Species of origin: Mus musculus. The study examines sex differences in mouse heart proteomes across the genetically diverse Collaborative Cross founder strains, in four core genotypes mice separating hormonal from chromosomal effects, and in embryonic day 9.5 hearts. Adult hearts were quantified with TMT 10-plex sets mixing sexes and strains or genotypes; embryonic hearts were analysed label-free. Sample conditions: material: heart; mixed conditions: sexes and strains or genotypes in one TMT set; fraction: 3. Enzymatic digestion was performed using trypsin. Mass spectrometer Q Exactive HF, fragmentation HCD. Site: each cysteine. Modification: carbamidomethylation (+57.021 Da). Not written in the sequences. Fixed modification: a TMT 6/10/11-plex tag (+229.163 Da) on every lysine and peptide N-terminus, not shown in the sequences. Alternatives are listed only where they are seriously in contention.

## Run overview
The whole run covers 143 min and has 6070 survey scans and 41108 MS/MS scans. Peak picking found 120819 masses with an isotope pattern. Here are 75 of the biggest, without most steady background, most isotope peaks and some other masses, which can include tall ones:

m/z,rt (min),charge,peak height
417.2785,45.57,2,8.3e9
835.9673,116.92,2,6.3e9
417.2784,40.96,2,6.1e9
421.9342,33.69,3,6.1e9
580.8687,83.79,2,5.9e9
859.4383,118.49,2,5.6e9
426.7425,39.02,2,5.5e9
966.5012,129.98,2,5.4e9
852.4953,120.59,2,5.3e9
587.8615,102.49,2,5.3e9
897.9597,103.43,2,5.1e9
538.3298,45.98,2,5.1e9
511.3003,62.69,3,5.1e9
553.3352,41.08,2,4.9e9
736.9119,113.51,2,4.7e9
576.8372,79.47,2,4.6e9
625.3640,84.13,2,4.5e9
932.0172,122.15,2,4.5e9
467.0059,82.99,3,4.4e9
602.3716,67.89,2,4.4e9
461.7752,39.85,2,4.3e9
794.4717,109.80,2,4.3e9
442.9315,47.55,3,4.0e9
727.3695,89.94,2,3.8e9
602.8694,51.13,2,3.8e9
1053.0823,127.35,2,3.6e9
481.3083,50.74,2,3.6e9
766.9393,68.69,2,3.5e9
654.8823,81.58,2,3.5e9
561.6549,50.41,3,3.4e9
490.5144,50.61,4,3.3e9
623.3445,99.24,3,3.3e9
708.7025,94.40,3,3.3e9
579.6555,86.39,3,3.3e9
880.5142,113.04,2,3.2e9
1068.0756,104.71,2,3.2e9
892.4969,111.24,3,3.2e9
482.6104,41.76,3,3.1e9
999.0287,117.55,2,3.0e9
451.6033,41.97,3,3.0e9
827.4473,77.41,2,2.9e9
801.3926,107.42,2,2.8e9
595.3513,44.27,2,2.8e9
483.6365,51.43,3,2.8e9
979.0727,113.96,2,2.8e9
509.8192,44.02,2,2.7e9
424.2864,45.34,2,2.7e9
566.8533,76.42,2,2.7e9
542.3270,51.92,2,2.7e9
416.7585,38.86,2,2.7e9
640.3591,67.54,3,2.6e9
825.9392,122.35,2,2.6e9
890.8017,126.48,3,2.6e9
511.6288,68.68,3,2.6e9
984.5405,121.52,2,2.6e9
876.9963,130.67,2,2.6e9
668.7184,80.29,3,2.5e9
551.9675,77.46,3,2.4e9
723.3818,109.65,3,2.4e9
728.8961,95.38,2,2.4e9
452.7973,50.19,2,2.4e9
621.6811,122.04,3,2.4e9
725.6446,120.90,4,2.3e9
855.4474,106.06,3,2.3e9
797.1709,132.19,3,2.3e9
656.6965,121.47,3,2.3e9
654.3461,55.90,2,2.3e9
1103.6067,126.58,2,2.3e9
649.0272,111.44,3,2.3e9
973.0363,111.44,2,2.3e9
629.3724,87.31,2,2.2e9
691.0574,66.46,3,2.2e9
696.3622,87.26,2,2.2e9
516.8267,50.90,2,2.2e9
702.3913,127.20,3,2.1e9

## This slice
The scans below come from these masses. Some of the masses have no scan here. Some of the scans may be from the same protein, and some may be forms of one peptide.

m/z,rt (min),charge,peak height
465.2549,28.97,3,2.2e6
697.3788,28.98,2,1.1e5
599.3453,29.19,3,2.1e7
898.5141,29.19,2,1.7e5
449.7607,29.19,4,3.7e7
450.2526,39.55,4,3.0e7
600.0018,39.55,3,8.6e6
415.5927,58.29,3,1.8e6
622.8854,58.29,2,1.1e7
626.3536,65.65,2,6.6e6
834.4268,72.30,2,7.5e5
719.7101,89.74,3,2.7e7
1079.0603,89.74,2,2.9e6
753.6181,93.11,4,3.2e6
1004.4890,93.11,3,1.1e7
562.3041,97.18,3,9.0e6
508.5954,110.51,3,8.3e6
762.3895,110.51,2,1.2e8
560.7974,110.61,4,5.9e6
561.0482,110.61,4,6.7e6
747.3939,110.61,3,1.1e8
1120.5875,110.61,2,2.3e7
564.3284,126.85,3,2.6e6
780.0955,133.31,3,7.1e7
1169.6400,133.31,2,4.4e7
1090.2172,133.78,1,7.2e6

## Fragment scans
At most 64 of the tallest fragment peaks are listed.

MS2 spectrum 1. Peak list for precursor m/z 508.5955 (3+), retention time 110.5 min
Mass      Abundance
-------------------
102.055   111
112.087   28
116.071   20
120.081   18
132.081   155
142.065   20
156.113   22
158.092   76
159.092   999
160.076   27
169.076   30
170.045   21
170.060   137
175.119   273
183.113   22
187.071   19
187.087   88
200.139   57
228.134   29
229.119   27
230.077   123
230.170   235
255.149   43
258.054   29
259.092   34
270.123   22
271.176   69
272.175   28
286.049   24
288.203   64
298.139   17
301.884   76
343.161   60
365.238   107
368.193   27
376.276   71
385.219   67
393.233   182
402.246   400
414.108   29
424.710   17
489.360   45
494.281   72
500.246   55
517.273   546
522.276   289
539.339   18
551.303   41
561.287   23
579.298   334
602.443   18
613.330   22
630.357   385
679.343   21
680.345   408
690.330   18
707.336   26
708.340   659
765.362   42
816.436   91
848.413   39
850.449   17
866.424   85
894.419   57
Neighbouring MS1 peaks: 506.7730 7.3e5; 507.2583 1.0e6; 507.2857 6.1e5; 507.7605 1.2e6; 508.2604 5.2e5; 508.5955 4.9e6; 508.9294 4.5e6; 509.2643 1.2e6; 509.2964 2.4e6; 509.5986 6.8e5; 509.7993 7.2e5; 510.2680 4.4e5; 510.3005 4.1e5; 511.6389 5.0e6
Sequence: YEGEWLDNLR
Match confidence: near certain
Protein: Junctophilin-2 (Jph2, Q9ET78)
Ions assigned: 102.055 immonium E, 112.087 immonium R-NH3, 158.092 y1-NH3, 159.092 immonium W, 175.119 y1, 187.071 EG internal, 200.139 NL-CO internal, 228.134 NL internal, 229.119 LD internal, 230.077 DN internal, 230.170 cleaved tag, 271.176 y2-NH3, 288.203 y2, 343.161 LDN internal, 365.238 a1, 385.219 y3-NH3, 393.233 b1, 402.246 y3, 494.281 a2, 500.246 y4-NH3, 517.273 y4, 522.276 b2, 551.303 a3, 561.287 b3-H2O, 579.298 b3, 613.330 y5-NH3, 630.357 y5, 680.345 a4, 690.330 b4-H2O, 708.340 b4, 816.436 y6, 866.424 a5, 894.419 b5

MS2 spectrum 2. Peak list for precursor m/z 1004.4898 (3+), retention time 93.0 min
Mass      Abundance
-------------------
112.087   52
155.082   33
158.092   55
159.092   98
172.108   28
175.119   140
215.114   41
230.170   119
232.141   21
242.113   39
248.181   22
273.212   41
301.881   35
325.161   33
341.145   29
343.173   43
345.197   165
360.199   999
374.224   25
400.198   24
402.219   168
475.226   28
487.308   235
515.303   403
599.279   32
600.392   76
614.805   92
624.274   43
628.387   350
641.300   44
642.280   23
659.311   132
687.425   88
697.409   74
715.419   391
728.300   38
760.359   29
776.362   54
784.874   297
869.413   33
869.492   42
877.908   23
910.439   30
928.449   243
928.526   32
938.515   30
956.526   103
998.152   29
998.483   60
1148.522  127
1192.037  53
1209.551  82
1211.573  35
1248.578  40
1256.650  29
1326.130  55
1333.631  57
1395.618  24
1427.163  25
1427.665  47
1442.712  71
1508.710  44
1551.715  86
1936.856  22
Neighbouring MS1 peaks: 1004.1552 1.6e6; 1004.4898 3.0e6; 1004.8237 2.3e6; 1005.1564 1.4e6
Sequence: DGLLSPGSWNGEPGGEGSRPATPSDGAGR via the M+1 peak
Match confidence: near certain
Protein: Junctophilin-2 (Jph2, Q9ET78)
Ions assigned: 112.087 immonium R-NH3, 155.082 PG internal, 158.092 y1-NH3, 159.092 immonium W, 175.119 y1, 215.114 y2-NH3, 230.170 cleaved tag, 232.141 y2, 242.113 SPG internal, 341.145 GEPG internal, 343.173 y4-NH3, 345.197 b1, 360.199 y4, 374.224 a2, 402.219 b2, 475.226 y5, 487.308 a3, 515.303 b3, 600.392 a4, 614.805 y13++, 628.387 b4, 641.300 y7-H2O, 642.280 y7-NH3, 659.311 y7, 687.425 a5, 697.409 b5-H2O, 715.419 b5, 760.359 y8, 776.362 y17-NH3++, 784.874 y17++, 869.492 b7, 877.908 y19++, 910.439 y10-H2O, 928.449 y10, 928.526 a8, 938.515 b8-H2O, 956.526 b8, 998.152 p-H2O+++, 998.483 p-NH3+++, 1148.522 y24++, 1192.037 y25++, 1211.573 y13-NH3, 1248.578 y26++, 1256.650 b10, 1326.130 b25++, 1333.631 y28++, 1442.712 b12, 1551.715 y17-NH3

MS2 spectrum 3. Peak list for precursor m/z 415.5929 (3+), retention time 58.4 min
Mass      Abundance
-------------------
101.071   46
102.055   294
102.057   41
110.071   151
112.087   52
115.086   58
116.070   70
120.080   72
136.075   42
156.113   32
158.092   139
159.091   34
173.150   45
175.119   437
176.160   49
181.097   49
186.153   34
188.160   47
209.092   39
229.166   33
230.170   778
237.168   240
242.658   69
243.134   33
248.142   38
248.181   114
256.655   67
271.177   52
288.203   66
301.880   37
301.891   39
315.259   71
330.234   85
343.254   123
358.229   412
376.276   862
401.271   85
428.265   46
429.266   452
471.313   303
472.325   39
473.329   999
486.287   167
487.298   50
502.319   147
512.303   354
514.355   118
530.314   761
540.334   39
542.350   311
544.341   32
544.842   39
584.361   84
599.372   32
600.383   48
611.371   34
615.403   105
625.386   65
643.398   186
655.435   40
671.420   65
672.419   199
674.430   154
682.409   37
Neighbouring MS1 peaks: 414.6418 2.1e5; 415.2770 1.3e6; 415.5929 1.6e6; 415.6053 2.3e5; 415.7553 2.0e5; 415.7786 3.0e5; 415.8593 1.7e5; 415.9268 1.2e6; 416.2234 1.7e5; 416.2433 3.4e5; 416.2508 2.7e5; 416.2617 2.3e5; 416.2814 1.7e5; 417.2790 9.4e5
Sequence: QATLEPK
Match confidence: near certain
Protein: Junctophilin-2 (Jph2, Q9ET78)
Ions assigned: 101.071 immonium Q, 102.055 immonium E, 230.170 cleaved tag, 237.168 y2++, 243.134 LE internal, 330.234 a1, 358.229 b1, 376.276 y1, 401.271 a2, 429.266 b2, 473.329 y2, 502.319 a3, 512.303 b3-H2O, 530.314 b3, 584.361 y3-H2O, 615.403 a4, 625.386 b4-H2O, 643.398 b4

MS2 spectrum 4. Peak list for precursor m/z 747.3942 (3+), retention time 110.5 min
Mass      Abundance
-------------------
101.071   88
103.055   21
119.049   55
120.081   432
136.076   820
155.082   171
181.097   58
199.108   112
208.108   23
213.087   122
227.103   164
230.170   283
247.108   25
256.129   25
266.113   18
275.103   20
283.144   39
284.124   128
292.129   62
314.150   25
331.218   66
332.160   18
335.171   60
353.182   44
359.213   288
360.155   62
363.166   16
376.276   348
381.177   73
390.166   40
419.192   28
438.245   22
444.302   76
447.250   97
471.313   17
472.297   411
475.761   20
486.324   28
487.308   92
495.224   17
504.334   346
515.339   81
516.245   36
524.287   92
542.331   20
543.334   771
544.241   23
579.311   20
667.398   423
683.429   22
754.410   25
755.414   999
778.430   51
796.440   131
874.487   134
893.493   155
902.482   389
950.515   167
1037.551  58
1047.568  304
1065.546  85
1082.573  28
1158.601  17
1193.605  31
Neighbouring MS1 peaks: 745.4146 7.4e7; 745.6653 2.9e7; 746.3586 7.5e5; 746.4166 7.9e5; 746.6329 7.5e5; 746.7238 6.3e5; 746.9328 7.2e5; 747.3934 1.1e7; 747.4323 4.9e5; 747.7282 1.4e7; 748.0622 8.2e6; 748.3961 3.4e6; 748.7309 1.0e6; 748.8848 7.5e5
Sequence: ELAPDFYQPGPEYQK
Match confidence: near certain
Protein: Junctophilin-2 (Jph2, Q9ET78)
Ions assigned: 101.071 immonium Q, 120.081 immonium F, 136.076 immonium Y, 155.082 PG internal, 199.108 PE-CO internal, 213.087 PD internal, 227.103 PE internal, 230.170 cleaved tag, 284.124 APD internal, 292.129 YQ internal, 331.218 a1, 359.213 b1, 360.155 PDF internal, 376.276 y1, 381.177 PGPE internal, 390.166 PEY internal, 438.245 y5-H2O++, 444.302 a2, 447.250 y5++, 472.297 b2, 475.761 y6++, 486.324 y2-H2O, 487.308 y2-NH3, 504.334 y2, 515.339 a3, 524.287 y7++, 543.334 b3, 544.241 PGPEY internal, 579.311 y8-H2O++, 667.398 y3, 755.414 b5, 778.430 y4-H2O, 796.440 y4, 874.487 a6, 893.493 y5, 902.482 b6, 950.515 y6, 1037.551 a7, 1047.568 y7, 1065.546 b7, 1158.601 y8-NH3, 1193.605 b8

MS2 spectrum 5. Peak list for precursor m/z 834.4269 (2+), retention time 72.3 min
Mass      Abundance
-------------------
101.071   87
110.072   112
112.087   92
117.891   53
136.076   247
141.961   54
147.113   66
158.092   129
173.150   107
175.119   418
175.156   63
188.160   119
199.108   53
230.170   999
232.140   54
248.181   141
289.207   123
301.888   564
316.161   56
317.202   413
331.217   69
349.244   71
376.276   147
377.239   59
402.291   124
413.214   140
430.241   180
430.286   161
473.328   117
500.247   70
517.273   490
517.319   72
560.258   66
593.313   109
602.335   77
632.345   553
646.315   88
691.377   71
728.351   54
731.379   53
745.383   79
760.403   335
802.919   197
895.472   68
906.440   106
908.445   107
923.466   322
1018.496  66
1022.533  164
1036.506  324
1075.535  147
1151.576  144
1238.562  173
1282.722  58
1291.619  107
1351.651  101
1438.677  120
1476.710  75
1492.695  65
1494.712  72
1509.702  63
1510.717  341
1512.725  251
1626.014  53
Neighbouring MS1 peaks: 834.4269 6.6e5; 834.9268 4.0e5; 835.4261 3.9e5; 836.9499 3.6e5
Sequence: SISDQYVESPTGR
Match confidence: near certain
Protein: Sphingomyelin phosphodiesterase 4 (Smpd4, Q6ZPR5)
Ions assigned: 101.071 immonium Q, 112.087 immonium R-NH3, 136.076 immonium Y, 158.092 y1-NH3, 175.119 y1, 199.108 PT internal, 230.170 cleaved tag, 232.140 y2, 289.207 a1, 316.161 y3-NH3, 317.202 b1, 402.291 a2, 413.214 y4-NH3, 430.241 y4, 430.286 b2, 500.247 y5-NH3, 517.273 y5, 517.319 b3, 632.345 b4, 646.315 y6, 728.351 y7-NH3, 745.383 y7, 760.403 b5, 895.472 a6, 906.440 b6-NH3, 908.445 y8, 923.466 b6, 1018.496 y9-H2O, 1022.533 b7, 1036.506 y9, 1151.576 b8, 1238.562 y11, 1351.651 y12, 1476.710 b12-NH3

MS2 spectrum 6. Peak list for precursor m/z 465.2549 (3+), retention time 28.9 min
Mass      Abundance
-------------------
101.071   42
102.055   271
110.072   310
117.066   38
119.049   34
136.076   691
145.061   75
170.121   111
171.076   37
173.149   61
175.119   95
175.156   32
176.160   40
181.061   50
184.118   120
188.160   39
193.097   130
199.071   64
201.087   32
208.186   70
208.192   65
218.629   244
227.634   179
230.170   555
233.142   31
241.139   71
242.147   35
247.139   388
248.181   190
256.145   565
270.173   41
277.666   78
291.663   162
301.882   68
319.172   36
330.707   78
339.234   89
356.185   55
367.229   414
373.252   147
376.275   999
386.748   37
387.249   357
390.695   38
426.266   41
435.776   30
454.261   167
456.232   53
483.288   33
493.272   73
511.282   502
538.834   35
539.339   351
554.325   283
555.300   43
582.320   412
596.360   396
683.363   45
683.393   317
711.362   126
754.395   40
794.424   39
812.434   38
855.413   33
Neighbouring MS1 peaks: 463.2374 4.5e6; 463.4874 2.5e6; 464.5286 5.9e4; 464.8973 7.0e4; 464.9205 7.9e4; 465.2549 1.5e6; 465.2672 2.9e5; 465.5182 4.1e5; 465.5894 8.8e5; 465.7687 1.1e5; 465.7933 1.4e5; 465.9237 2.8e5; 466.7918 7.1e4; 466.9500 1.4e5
Sequence: HSGAESGYK
Match confidence: near certain
Protein: Cell growth-regulating nucleolar protein (Lyar, Q08288)
Ions assigned: 102.055 immonium E, 110.072 immonium H, 117.066 SG-CO internal, 136.076 immonium Y, 145.061 SG internal, 184.118 b1++, 201.087 AE internal, 218.629 b2-H2O++, 227.634 b2++, 230.170 cleaved tag, 247.139 b3-H2O++, 256.145 b3++, 270.173 y2++, 291.663 b4++, 339.234 a1, 356.185 b5++, 367.229 b1, 376.275 y1, 390.695 b6-H2O++, 426.266 a2, 454.261 b2, 483.288 a3, 493.272 b3-H2O, 511.282 b3, 539.339 y2, 554.325 a4, 582.320 b4, 596.360 y3, 683.363 a5, 683.393 y4, 711.362 b5, 794.424 y5-H2O, 812.434 y5, 855.413 b7

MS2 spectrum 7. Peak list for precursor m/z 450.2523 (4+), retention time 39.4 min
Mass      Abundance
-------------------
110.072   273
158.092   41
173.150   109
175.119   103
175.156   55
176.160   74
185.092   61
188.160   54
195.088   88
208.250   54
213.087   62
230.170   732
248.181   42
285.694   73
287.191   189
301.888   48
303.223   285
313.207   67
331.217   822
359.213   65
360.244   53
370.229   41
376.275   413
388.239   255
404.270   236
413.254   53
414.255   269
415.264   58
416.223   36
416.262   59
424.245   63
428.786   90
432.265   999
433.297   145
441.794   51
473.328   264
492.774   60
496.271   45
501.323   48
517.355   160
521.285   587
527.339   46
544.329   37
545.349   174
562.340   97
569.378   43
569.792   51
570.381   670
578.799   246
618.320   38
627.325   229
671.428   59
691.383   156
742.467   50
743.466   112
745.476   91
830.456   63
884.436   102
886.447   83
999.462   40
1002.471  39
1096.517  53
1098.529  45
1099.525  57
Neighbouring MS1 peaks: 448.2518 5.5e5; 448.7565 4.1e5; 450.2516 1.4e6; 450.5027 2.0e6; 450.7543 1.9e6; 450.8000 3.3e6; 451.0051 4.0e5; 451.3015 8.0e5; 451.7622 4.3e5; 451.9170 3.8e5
Sequence: TTLPDGHREEGK
Match confidence: near certain
Protein: Junctophilin-2 (Jph2, Q9ET78)
Ions assigned: 110.072 immonium H, 185.092 PD-CO internal, 195.088 GH internal, 213.087 PD internal, 230.170 cleaved tag, 303.223 a1, 331.217 b1, 376.275 y1, 404.270 a2, 414.255 b2-H2O, 424.245 y5++, 432.265 b2, 433.297 y2, 492.774 y6++, 517.355 a3, 521.285 y7++, 527.339 b3-H2O, 544.329 y3-H2O, 545.349 b3, 562.340 y3, 569.792 y8-H2O++, 578.799 y8++, 618.320 y9-H2O++, 627.325 y9++, 691.383 y4, 830.456 y5-NH3

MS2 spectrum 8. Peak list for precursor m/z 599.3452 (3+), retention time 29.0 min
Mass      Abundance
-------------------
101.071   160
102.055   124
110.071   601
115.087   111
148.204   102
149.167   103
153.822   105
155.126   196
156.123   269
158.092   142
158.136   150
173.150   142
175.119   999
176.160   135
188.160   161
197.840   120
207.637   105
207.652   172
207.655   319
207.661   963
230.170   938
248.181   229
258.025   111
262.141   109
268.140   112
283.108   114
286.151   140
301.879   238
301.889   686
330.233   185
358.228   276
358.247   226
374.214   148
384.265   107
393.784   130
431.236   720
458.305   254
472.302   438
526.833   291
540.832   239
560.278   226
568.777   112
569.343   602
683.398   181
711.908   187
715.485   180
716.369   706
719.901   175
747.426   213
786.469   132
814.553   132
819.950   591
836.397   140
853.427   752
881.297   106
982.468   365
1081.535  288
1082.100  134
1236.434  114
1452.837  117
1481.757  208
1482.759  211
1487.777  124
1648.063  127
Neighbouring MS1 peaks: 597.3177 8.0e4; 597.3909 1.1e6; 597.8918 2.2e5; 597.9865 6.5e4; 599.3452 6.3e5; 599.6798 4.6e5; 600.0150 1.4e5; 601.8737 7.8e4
Sequence: QKVEHGVEGAQR
Match confidence: near certain
Protein: Junctophilin-2 (Jph2, Q9ET78)
Ions assigned: 101.071 immonium Q, 102.055 immonium E, 110.071 immonium H, 158.092 y1-NH3, 175.119 y1, 230.170 cleaved tag, 286.151 y2-NH3, 330.233 a1, 358.228 b1, 358.247 b2++, 374.214 y3, 431.236 y4, 472.302 b4++, 540.832 b5++, 560.278 y5, 569.343 b6++, 683.398 b8++, 711.908 b9++, 715.485 b2, 716.369 y7, 719.901 y11++, 747.426 b10++, 814.553 b3, 836.397 y8-NH3, 853.427 y8, 982.468 y9, 1081.535 y10

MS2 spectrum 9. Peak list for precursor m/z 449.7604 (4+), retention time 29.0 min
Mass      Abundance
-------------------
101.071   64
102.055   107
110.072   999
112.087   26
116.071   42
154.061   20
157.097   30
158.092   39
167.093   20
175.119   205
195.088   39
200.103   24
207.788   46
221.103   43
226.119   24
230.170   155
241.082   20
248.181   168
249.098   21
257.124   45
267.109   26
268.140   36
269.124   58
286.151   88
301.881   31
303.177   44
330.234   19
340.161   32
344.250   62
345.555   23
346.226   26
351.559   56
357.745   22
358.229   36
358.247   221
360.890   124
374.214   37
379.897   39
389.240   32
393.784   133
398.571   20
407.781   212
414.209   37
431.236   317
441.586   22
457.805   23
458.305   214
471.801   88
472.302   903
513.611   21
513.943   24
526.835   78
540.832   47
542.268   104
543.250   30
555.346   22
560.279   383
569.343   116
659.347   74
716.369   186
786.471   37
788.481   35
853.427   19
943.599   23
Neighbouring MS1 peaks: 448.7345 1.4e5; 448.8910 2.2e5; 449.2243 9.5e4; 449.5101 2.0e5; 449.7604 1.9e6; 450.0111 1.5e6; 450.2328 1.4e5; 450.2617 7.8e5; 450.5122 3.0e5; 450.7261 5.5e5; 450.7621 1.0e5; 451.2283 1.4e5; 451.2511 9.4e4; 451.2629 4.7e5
The same neutral mass as scan 8, at another charge and at about the same time. The peaks in common include that scan's b5++, b6++, y1, y3, y4, y5, y7 and y8.
Sequence: QKVEHGVEGAQR
Match confidence: near certain
Protein: Junctophilin-2 (Jph2, Q9ET78)
Ions assigned: 101.071 immonium Q, 102.055 immonium E, 110.072 immonium H, 112.087 immonium R-NH3, 157.097 GV internal, 158.092 y1-NH3, 167.093 HG-CO internal, 175.119 y1, 195.088 HG internal, 200.103 AQ internal, 230.170 cleaved tag, 249.098 EH-H2O internal, 257.124 GAQ internal, 267.109 EH internal, 286.151 y2-NH3, 303.177 y2, 330.234 a1, 358.229 b1, 358.247 b2++, 360.890 b5+++, 374.214 y3, 379.897 b6+++, 407.781 b3++, 414.209 y4-NH3, 431.236 y4, 472.302 b4++, 540.832 b5++, 542.268 y5-H2O, 543.250 y5-NH3, 560.279 y5, 569.343 b6++, 659.347 y6, 716.369 y7, 853.427 y8, 943.599 b4

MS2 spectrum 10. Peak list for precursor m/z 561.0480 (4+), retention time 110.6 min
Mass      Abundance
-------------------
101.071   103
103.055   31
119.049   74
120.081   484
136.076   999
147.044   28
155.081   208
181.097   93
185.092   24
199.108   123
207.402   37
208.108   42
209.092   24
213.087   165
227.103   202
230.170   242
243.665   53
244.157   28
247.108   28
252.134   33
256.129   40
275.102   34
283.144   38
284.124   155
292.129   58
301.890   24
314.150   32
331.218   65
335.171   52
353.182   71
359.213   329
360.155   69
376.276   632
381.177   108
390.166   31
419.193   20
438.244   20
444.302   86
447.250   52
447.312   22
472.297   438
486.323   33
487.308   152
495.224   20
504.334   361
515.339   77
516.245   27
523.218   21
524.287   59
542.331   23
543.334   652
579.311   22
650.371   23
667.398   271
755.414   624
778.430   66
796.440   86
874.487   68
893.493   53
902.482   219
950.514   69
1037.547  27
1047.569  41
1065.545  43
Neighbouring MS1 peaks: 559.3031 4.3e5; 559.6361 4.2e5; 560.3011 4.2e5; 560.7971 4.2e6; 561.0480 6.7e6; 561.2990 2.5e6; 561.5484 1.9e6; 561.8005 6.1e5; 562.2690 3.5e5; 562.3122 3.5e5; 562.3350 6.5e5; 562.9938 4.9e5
Sequence: ELAPDFYQPGPEYQK via the M+1 peak
Match confidence: near certain
Protein: Junctophilin-2 (Jph2, Q9ET78)
Ions assigned: 101.071 immonium Q, 120.081 immonium F, 136.076 immonium Y, 155.081 PG internal, 185.092 PD-CO internal, 199.108 PE-CO internal, 209.092 PE-H2O internal, 213.087 PD internal, 227.103 PE internal, 230.170 cleaved tag, 244.157 y2-NH3++, 252.134 PGP internal, 284.124 APD internal, 292.129 YQ internal, 331.218 a1, 359.213 b1, 360.155 PDF internal, 376.276 y1, 381.177 PGPE internal, 390.166 PEY internal, 438.244 y5-H2O++, 444.302 a2, 447.250 y5++, 472.297 b2, 486.323 y2-H2O, 487.308 y2-NH3, 504.334 y2, 515.339 a3, 523.218 PDFY internal, 524.287 y7++, 543.334 b3, 579.311 y8-H2O++, 650.371 y3-NH3, 667.398 y3, 755.414 b5, 778.430 y4-H2O, 796.440 y4, 874.487 a6, 893.493 y5, 902.482 b6, 950.514 y6, 1037.547 a7, 1047.569 y7, 1065.545 b7

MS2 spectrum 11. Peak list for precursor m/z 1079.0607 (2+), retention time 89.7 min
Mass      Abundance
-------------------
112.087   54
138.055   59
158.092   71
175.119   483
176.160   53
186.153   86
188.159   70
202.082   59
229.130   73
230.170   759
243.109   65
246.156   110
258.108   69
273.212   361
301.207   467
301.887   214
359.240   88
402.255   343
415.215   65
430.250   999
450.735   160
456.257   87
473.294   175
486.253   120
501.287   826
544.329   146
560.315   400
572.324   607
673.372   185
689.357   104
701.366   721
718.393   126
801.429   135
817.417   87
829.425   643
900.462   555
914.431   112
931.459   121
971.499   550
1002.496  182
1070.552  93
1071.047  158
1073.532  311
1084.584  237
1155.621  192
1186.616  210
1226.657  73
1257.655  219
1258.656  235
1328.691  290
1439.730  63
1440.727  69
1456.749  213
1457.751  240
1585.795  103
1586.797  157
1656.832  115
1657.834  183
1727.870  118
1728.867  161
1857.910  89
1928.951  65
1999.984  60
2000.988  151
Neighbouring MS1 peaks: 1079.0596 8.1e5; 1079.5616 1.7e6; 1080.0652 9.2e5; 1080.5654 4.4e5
Sequence: AEAAEQAALAANQESNIAR
Match confidence: near certain
Protein: Junctophilin-2 (Jph2, Q9ET78)
Ions assigned: 112.087 immonium R-NH3, 158.092 y1-NH3, 175.119 y1, 202.082 SN internal, 229.130 y2-NH3, 230.170 cleaved tag, 243.109 NQ internal, 246.156 y2, 258.108 EQ internal, 273.212 a1, 301.207 b1, 359.240 y3, 402.255 a2, 430.250 b2, 456.257 y4-NH3, 473.294 a3, 501.287 b3, 544.329 a4, 560.315 y5, 572.324 b4, 673.372 a5, 689.357 y6, 701.366 b5, 801.429 a6, 817.417 y7, 829.425 b6, 900.462 b7, 914.431 y8-NH3, 931.459 y8, 971.499 b8, 1002.496 y9, 1070.552 p-NH3++, 1071.047 p-NH3++ iso1, 1073.532 y10, 1084.584 b9, 1155.621 b10, 1186.616 y11, 1226.657 b11, 1257.655 y12, 1258.656 y12 iso1, 1328.691 y13, 1439.730 y14-NH3, 1440.727 y14-NH3 iso1, 1456.749 y14, 1457.751 y14 iso1, 1585.795 y15, 1586.797 y15 iso1, 1656.832 y16, 1657.834 y16 iso1, 1727.870 y17, 1728.867 y17 iso1

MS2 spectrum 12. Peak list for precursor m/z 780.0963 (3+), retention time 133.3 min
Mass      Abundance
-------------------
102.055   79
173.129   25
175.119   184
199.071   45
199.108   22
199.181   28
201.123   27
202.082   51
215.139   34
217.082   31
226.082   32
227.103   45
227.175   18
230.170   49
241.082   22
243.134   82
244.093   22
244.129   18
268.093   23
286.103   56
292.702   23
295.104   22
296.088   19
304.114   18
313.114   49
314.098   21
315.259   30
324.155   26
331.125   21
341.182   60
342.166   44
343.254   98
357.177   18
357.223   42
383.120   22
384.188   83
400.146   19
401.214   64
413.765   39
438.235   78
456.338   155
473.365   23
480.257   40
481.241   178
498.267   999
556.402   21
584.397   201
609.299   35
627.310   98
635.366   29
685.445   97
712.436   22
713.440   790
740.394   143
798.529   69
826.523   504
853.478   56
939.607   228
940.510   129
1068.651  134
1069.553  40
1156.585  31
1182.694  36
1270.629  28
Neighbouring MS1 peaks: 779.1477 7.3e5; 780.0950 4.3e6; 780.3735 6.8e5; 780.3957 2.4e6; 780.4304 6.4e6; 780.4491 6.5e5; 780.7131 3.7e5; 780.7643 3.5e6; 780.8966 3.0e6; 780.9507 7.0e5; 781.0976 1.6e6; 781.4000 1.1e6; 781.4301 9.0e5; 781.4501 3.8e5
Sequence: LLQEILENSESLLEPPER
Match confidence: near certain
Protein: Junctophilin-2 (Jph2, Q9ET78)
Ions assigned: 102.055 immonium E, 173.129 SL-CO internal, 175.119 y1, 199.071 SE-H2O internal, 199.108 EP-CO internal, 199.181 IL-CO internal, 201.123 SL internal, 202.082 NS internal, 215.139 EI-CO internal, 217.082 SE internal, 226.082 EN-H2O internal, 227.103 EP internal, 227.175 IL internal, 230.170 cleaved tag, 243.134 EI internal, 244.093 EN internal, 286.103 SES-H2O internal, 304.114 SES internal, 313.114 ENS-H2O internal, 315.259 a1, 324.155 EPP internal, 331.125 ENS internal, 343.254 b1, 357.177 LEN internal, 384.188 y3-NH3, 401.214 y3, 456.338 b2, 480.257 y4-H2O, 481.241 y4-NH3, 498.267 y4, 556.402 a3, 584.397 b3, 609.299 y5-H2O, 627.310 y5, 685.445 a4, 713.440 b4, 740.394 y6, 798.529 a5, 826.523 b5, 853.478 y7, 939.607 b6, 940.510 y8, 1068.651 b7, 1069.553 y9, 1156.585 y10, 1182.694 b8, 1270.629 y11

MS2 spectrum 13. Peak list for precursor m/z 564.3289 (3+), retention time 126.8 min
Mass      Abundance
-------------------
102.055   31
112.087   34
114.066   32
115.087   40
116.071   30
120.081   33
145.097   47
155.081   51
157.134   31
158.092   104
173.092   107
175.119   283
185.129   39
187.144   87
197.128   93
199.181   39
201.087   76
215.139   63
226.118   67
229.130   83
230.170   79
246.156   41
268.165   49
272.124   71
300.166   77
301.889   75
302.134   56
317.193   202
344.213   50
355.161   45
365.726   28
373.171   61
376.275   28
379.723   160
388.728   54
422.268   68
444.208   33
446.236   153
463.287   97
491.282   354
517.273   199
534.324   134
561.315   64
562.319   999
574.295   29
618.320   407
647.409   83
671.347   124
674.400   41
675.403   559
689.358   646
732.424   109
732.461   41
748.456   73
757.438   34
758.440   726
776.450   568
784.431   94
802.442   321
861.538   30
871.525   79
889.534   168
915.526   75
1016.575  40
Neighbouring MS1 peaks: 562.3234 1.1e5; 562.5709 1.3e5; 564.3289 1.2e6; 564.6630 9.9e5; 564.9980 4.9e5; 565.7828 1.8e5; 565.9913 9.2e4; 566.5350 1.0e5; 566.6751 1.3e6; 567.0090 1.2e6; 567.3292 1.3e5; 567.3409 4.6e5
Sequence: GGFALTLLATAEAAR
Match confidence: near certain
Protein: Junctophilin-2 (Jph2, Q9ET78)
Ions assigned: 102.055 immonium E, 112.087 immonium R-NH3, 120.081 immonium F, 145.097 AT-CO internal, 155.081 AT-H2O internal, 157.134 AL-CO internal, 158.092 y1-NH3, 173.092 AT internal, 175.119 y1, 185.129 AL internal, 187.144 LT-CO internal, 197.128 LT-H2O internal, 201.087 AE internal, 215.139 LT internal, 229.130 y2-NH3, 230.170 cleaved tag, 246.156 y2, 272.124 AEA internal, 300.166 y3-NH3, 302.134 TAE internal, 317.193 y3, 344.213 b2, 373.171 ATAE internal, 446.236 y4, 463.287 a3, 491.282 b3, 517.273 y5, 534.324 a4, 562.319 b4, 618.320 y6, 647.409 a5, 671.347 y7-H2O, 675.403 b5, 689.358 y7, 748.456 a6, 758.440 b6-H2O, 776.450 b6, 784.431 y8-H2O, 802.442 y8, 861.538 a7, 871.525 b7-H2O, 889.534 b7, 915.526 y9, 1016.575 y10

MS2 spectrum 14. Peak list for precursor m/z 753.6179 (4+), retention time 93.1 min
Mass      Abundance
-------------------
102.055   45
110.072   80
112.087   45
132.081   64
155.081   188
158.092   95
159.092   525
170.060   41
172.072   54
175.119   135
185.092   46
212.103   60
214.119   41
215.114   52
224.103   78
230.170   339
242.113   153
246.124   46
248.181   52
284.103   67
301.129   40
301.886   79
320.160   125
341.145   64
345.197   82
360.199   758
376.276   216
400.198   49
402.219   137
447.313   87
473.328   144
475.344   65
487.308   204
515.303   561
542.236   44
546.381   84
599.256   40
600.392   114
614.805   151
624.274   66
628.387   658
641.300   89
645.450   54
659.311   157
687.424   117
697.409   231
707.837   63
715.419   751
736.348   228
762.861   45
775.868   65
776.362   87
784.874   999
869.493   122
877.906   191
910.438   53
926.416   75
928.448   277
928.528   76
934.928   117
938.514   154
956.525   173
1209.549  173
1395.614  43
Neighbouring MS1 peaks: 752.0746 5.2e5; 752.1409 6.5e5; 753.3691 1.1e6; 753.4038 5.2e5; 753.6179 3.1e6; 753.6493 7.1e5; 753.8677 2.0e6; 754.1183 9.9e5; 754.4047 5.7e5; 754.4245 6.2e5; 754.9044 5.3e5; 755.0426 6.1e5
Sequence: DGLLSPGSWNGEPGGEGSRPATPSDGAGR via the M+1 peak
Match confidence: near certain
Protein: Junctophilin-2 (Jph2, Q9ET78)
Ions assigned: 102.055 immonium E, 112.087 immonium R-NH3, 155.081 PG internal, 158.092 y1-NH3, 159.092 immonium W, 172.072 NG internal, 175.119 y1, 185.092 SP internal, 212.103 PGG internal, 215.114 y2-NH3, 224.103 SPG-H2O internal, 230.170 cleaved tag, 242.113 SPG internal, 301.129 WN internal, 341.145 GEPG internal, 345.197 b1, 360.199 y4, 402.219 b2, 487.308 a3, 515.303 b3, 542.236 PGSWN internal, 599.256 PGSWNG internal, 600.392 a4, 614.805 y13++, 628.387 b4, 641.300 y7-H2O, 659.311 y7, 687.424 a5, 697.409 b5-H2O, 707.837 y15++, 715.419 b5, 736.348 y16++, 775.868 y17-H2O++, 776.362 y17-NH3++, 784.874 y17++, 869.493 b7, 877.906 y19++, 910.438 y10-H2O, 926.416 y20-NH3++, 928.448 y10, 928.528 a8, 934.928 y20++, 938.514 b8-H2O, 956.525 b8

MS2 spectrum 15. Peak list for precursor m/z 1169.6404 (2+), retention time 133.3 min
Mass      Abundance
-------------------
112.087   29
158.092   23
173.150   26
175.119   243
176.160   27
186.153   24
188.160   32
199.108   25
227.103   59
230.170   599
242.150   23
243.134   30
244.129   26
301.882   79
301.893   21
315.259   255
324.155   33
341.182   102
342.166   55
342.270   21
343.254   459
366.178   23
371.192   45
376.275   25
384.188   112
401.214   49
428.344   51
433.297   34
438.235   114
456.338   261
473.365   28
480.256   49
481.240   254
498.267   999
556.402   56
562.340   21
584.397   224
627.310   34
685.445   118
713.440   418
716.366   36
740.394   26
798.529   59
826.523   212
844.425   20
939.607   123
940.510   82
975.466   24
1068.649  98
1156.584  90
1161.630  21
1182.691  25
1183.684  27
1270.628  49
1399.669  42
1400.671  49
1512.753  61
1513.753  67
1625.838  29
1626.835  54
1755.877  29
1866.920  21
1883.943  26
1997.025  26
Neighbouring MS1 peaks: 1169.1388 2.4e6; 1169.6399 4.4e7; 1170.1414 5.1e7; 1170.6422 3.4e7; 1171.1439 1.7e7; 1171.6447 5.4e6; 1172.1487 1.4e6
The same neutral mass as scan 12, in a different charge state and at about the same time. Shared peaks include scan 12's y1, y3, y4, y5, y6, y8, y10 and y11.
Sequence: LLQEILENSESLLEPPER
Match confidence: near certain
Protein: Junctophilin-2 (Jph2, Q9ET78)
Ions assigned: 112.087 immonium R-NH3, 158.092 y1-NH3, 175.119 y1, 199.108 EP-CO internal, 227.103 EP internal, 230.170 cleaved tag, 242.150 LQ internal, 243.134 EI internal, 315.259 a1, 324.155 EPP internal, 343.254 b1, 371.192 LQE internal, 384.188 y3-NH3, 401.214 y3, 428.344 a2, 456.338 b2, 480.256 y4-H2O, 481.240 y4-NH3, 498.267 y4, 556.402 a3, 584.397 b3, 627.310 y5, 685.445 a4, 713.440 b4, 740.394 y6, 798.529 a5, 826.523 b5, 939.607 b6, 940.510 y8, 1068.649 b7, 1156.584 y10, 1182.691 b8, 1183.684 b8 iso1, 1270.628 y11, 1399.669 y12, 1400.671 y12 iso1, 1512.753 y13, 1513.753 y13 iso1, 1625.838 y14, 1626.835 y14 iso1

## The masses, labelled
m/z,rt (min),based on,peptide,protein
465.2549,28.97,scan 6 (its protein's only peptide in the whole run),HSGAESGYK,Lyar (rests on one peptide)
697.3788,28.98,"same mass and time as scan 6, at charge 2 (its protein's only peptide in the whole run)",HSGAESGYK,Lyar (rests on one peptide)
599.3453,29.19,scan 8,QKVEHGVEGAQR,Jph2
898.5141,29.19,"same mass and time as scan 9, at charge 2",QKVEHGVEGAQR,Jph2
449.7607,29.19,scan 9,QKVEHGVEGAQR,Jph2
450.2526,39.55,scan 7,TTLPDGHREEGK,Jph2
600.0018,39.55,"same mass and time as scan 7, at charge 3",TTLPDGHREEGK,Jph2
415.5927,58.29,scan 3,QATLEPK,Jph2
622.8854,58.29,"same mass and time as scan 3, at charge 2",QATLEPK,Jph2
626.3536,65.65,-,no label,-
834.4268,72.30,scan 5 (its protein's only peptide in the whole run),SISDQYVESPTGR,Smpd4 (rests on one peptide)
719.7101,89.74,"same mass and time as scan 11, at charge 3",AEAAEQAALAANQESNIAR,Jph2
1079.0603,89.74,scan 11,AEAAEQAALAANQESNIAR,Jph2
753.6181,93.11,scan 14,DGLLSPGSWNGEPGGEGSRPATPSDGAGR via the M+1 peak,Jph2
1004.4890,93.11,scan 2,DGLLSPGSWNGEPGGEGSRPATPSDGAGR via the M+1 peak,Jph2
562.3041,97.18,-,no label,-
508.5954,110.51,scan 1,YEGEWLDNLR,Jph2
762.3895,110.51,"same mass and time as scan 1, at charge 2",YEGEWLDNLR,Jph2
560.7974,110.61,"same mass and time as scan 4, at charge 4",ELAPDFYQPGPEYQK,Jph2
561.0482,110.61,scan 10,ELAPDFYQPGPEYQK via the M+1 peak,Jph2
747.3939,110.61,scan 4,ELAPDFYQPGPEYQK,Jph2
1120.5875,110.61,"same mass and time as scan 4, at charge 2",ELAPDFYQPGPEYQK,Jph2
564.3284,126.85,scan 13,GGFALTLLATAEAAR,Jph2
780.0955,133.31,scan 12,LLQEILENSESLLEPPER,Jph2
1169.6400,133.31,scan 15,LLQEILENSESLLEPPER,Jph2
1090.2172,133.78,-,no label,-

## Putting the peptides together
- Scans 1, 2, 3, 4, 7, 8, 9, 10, 11, 12, 13, 14 and 15: 9 peptides of Junctophilin-2 (Jph2, Q9ET78). These scans cover residues 195-209, 308-317, 323-334, 358-369, 392-410, 415-429, 432-449, 497-525 and 619-625 of its 696 residues.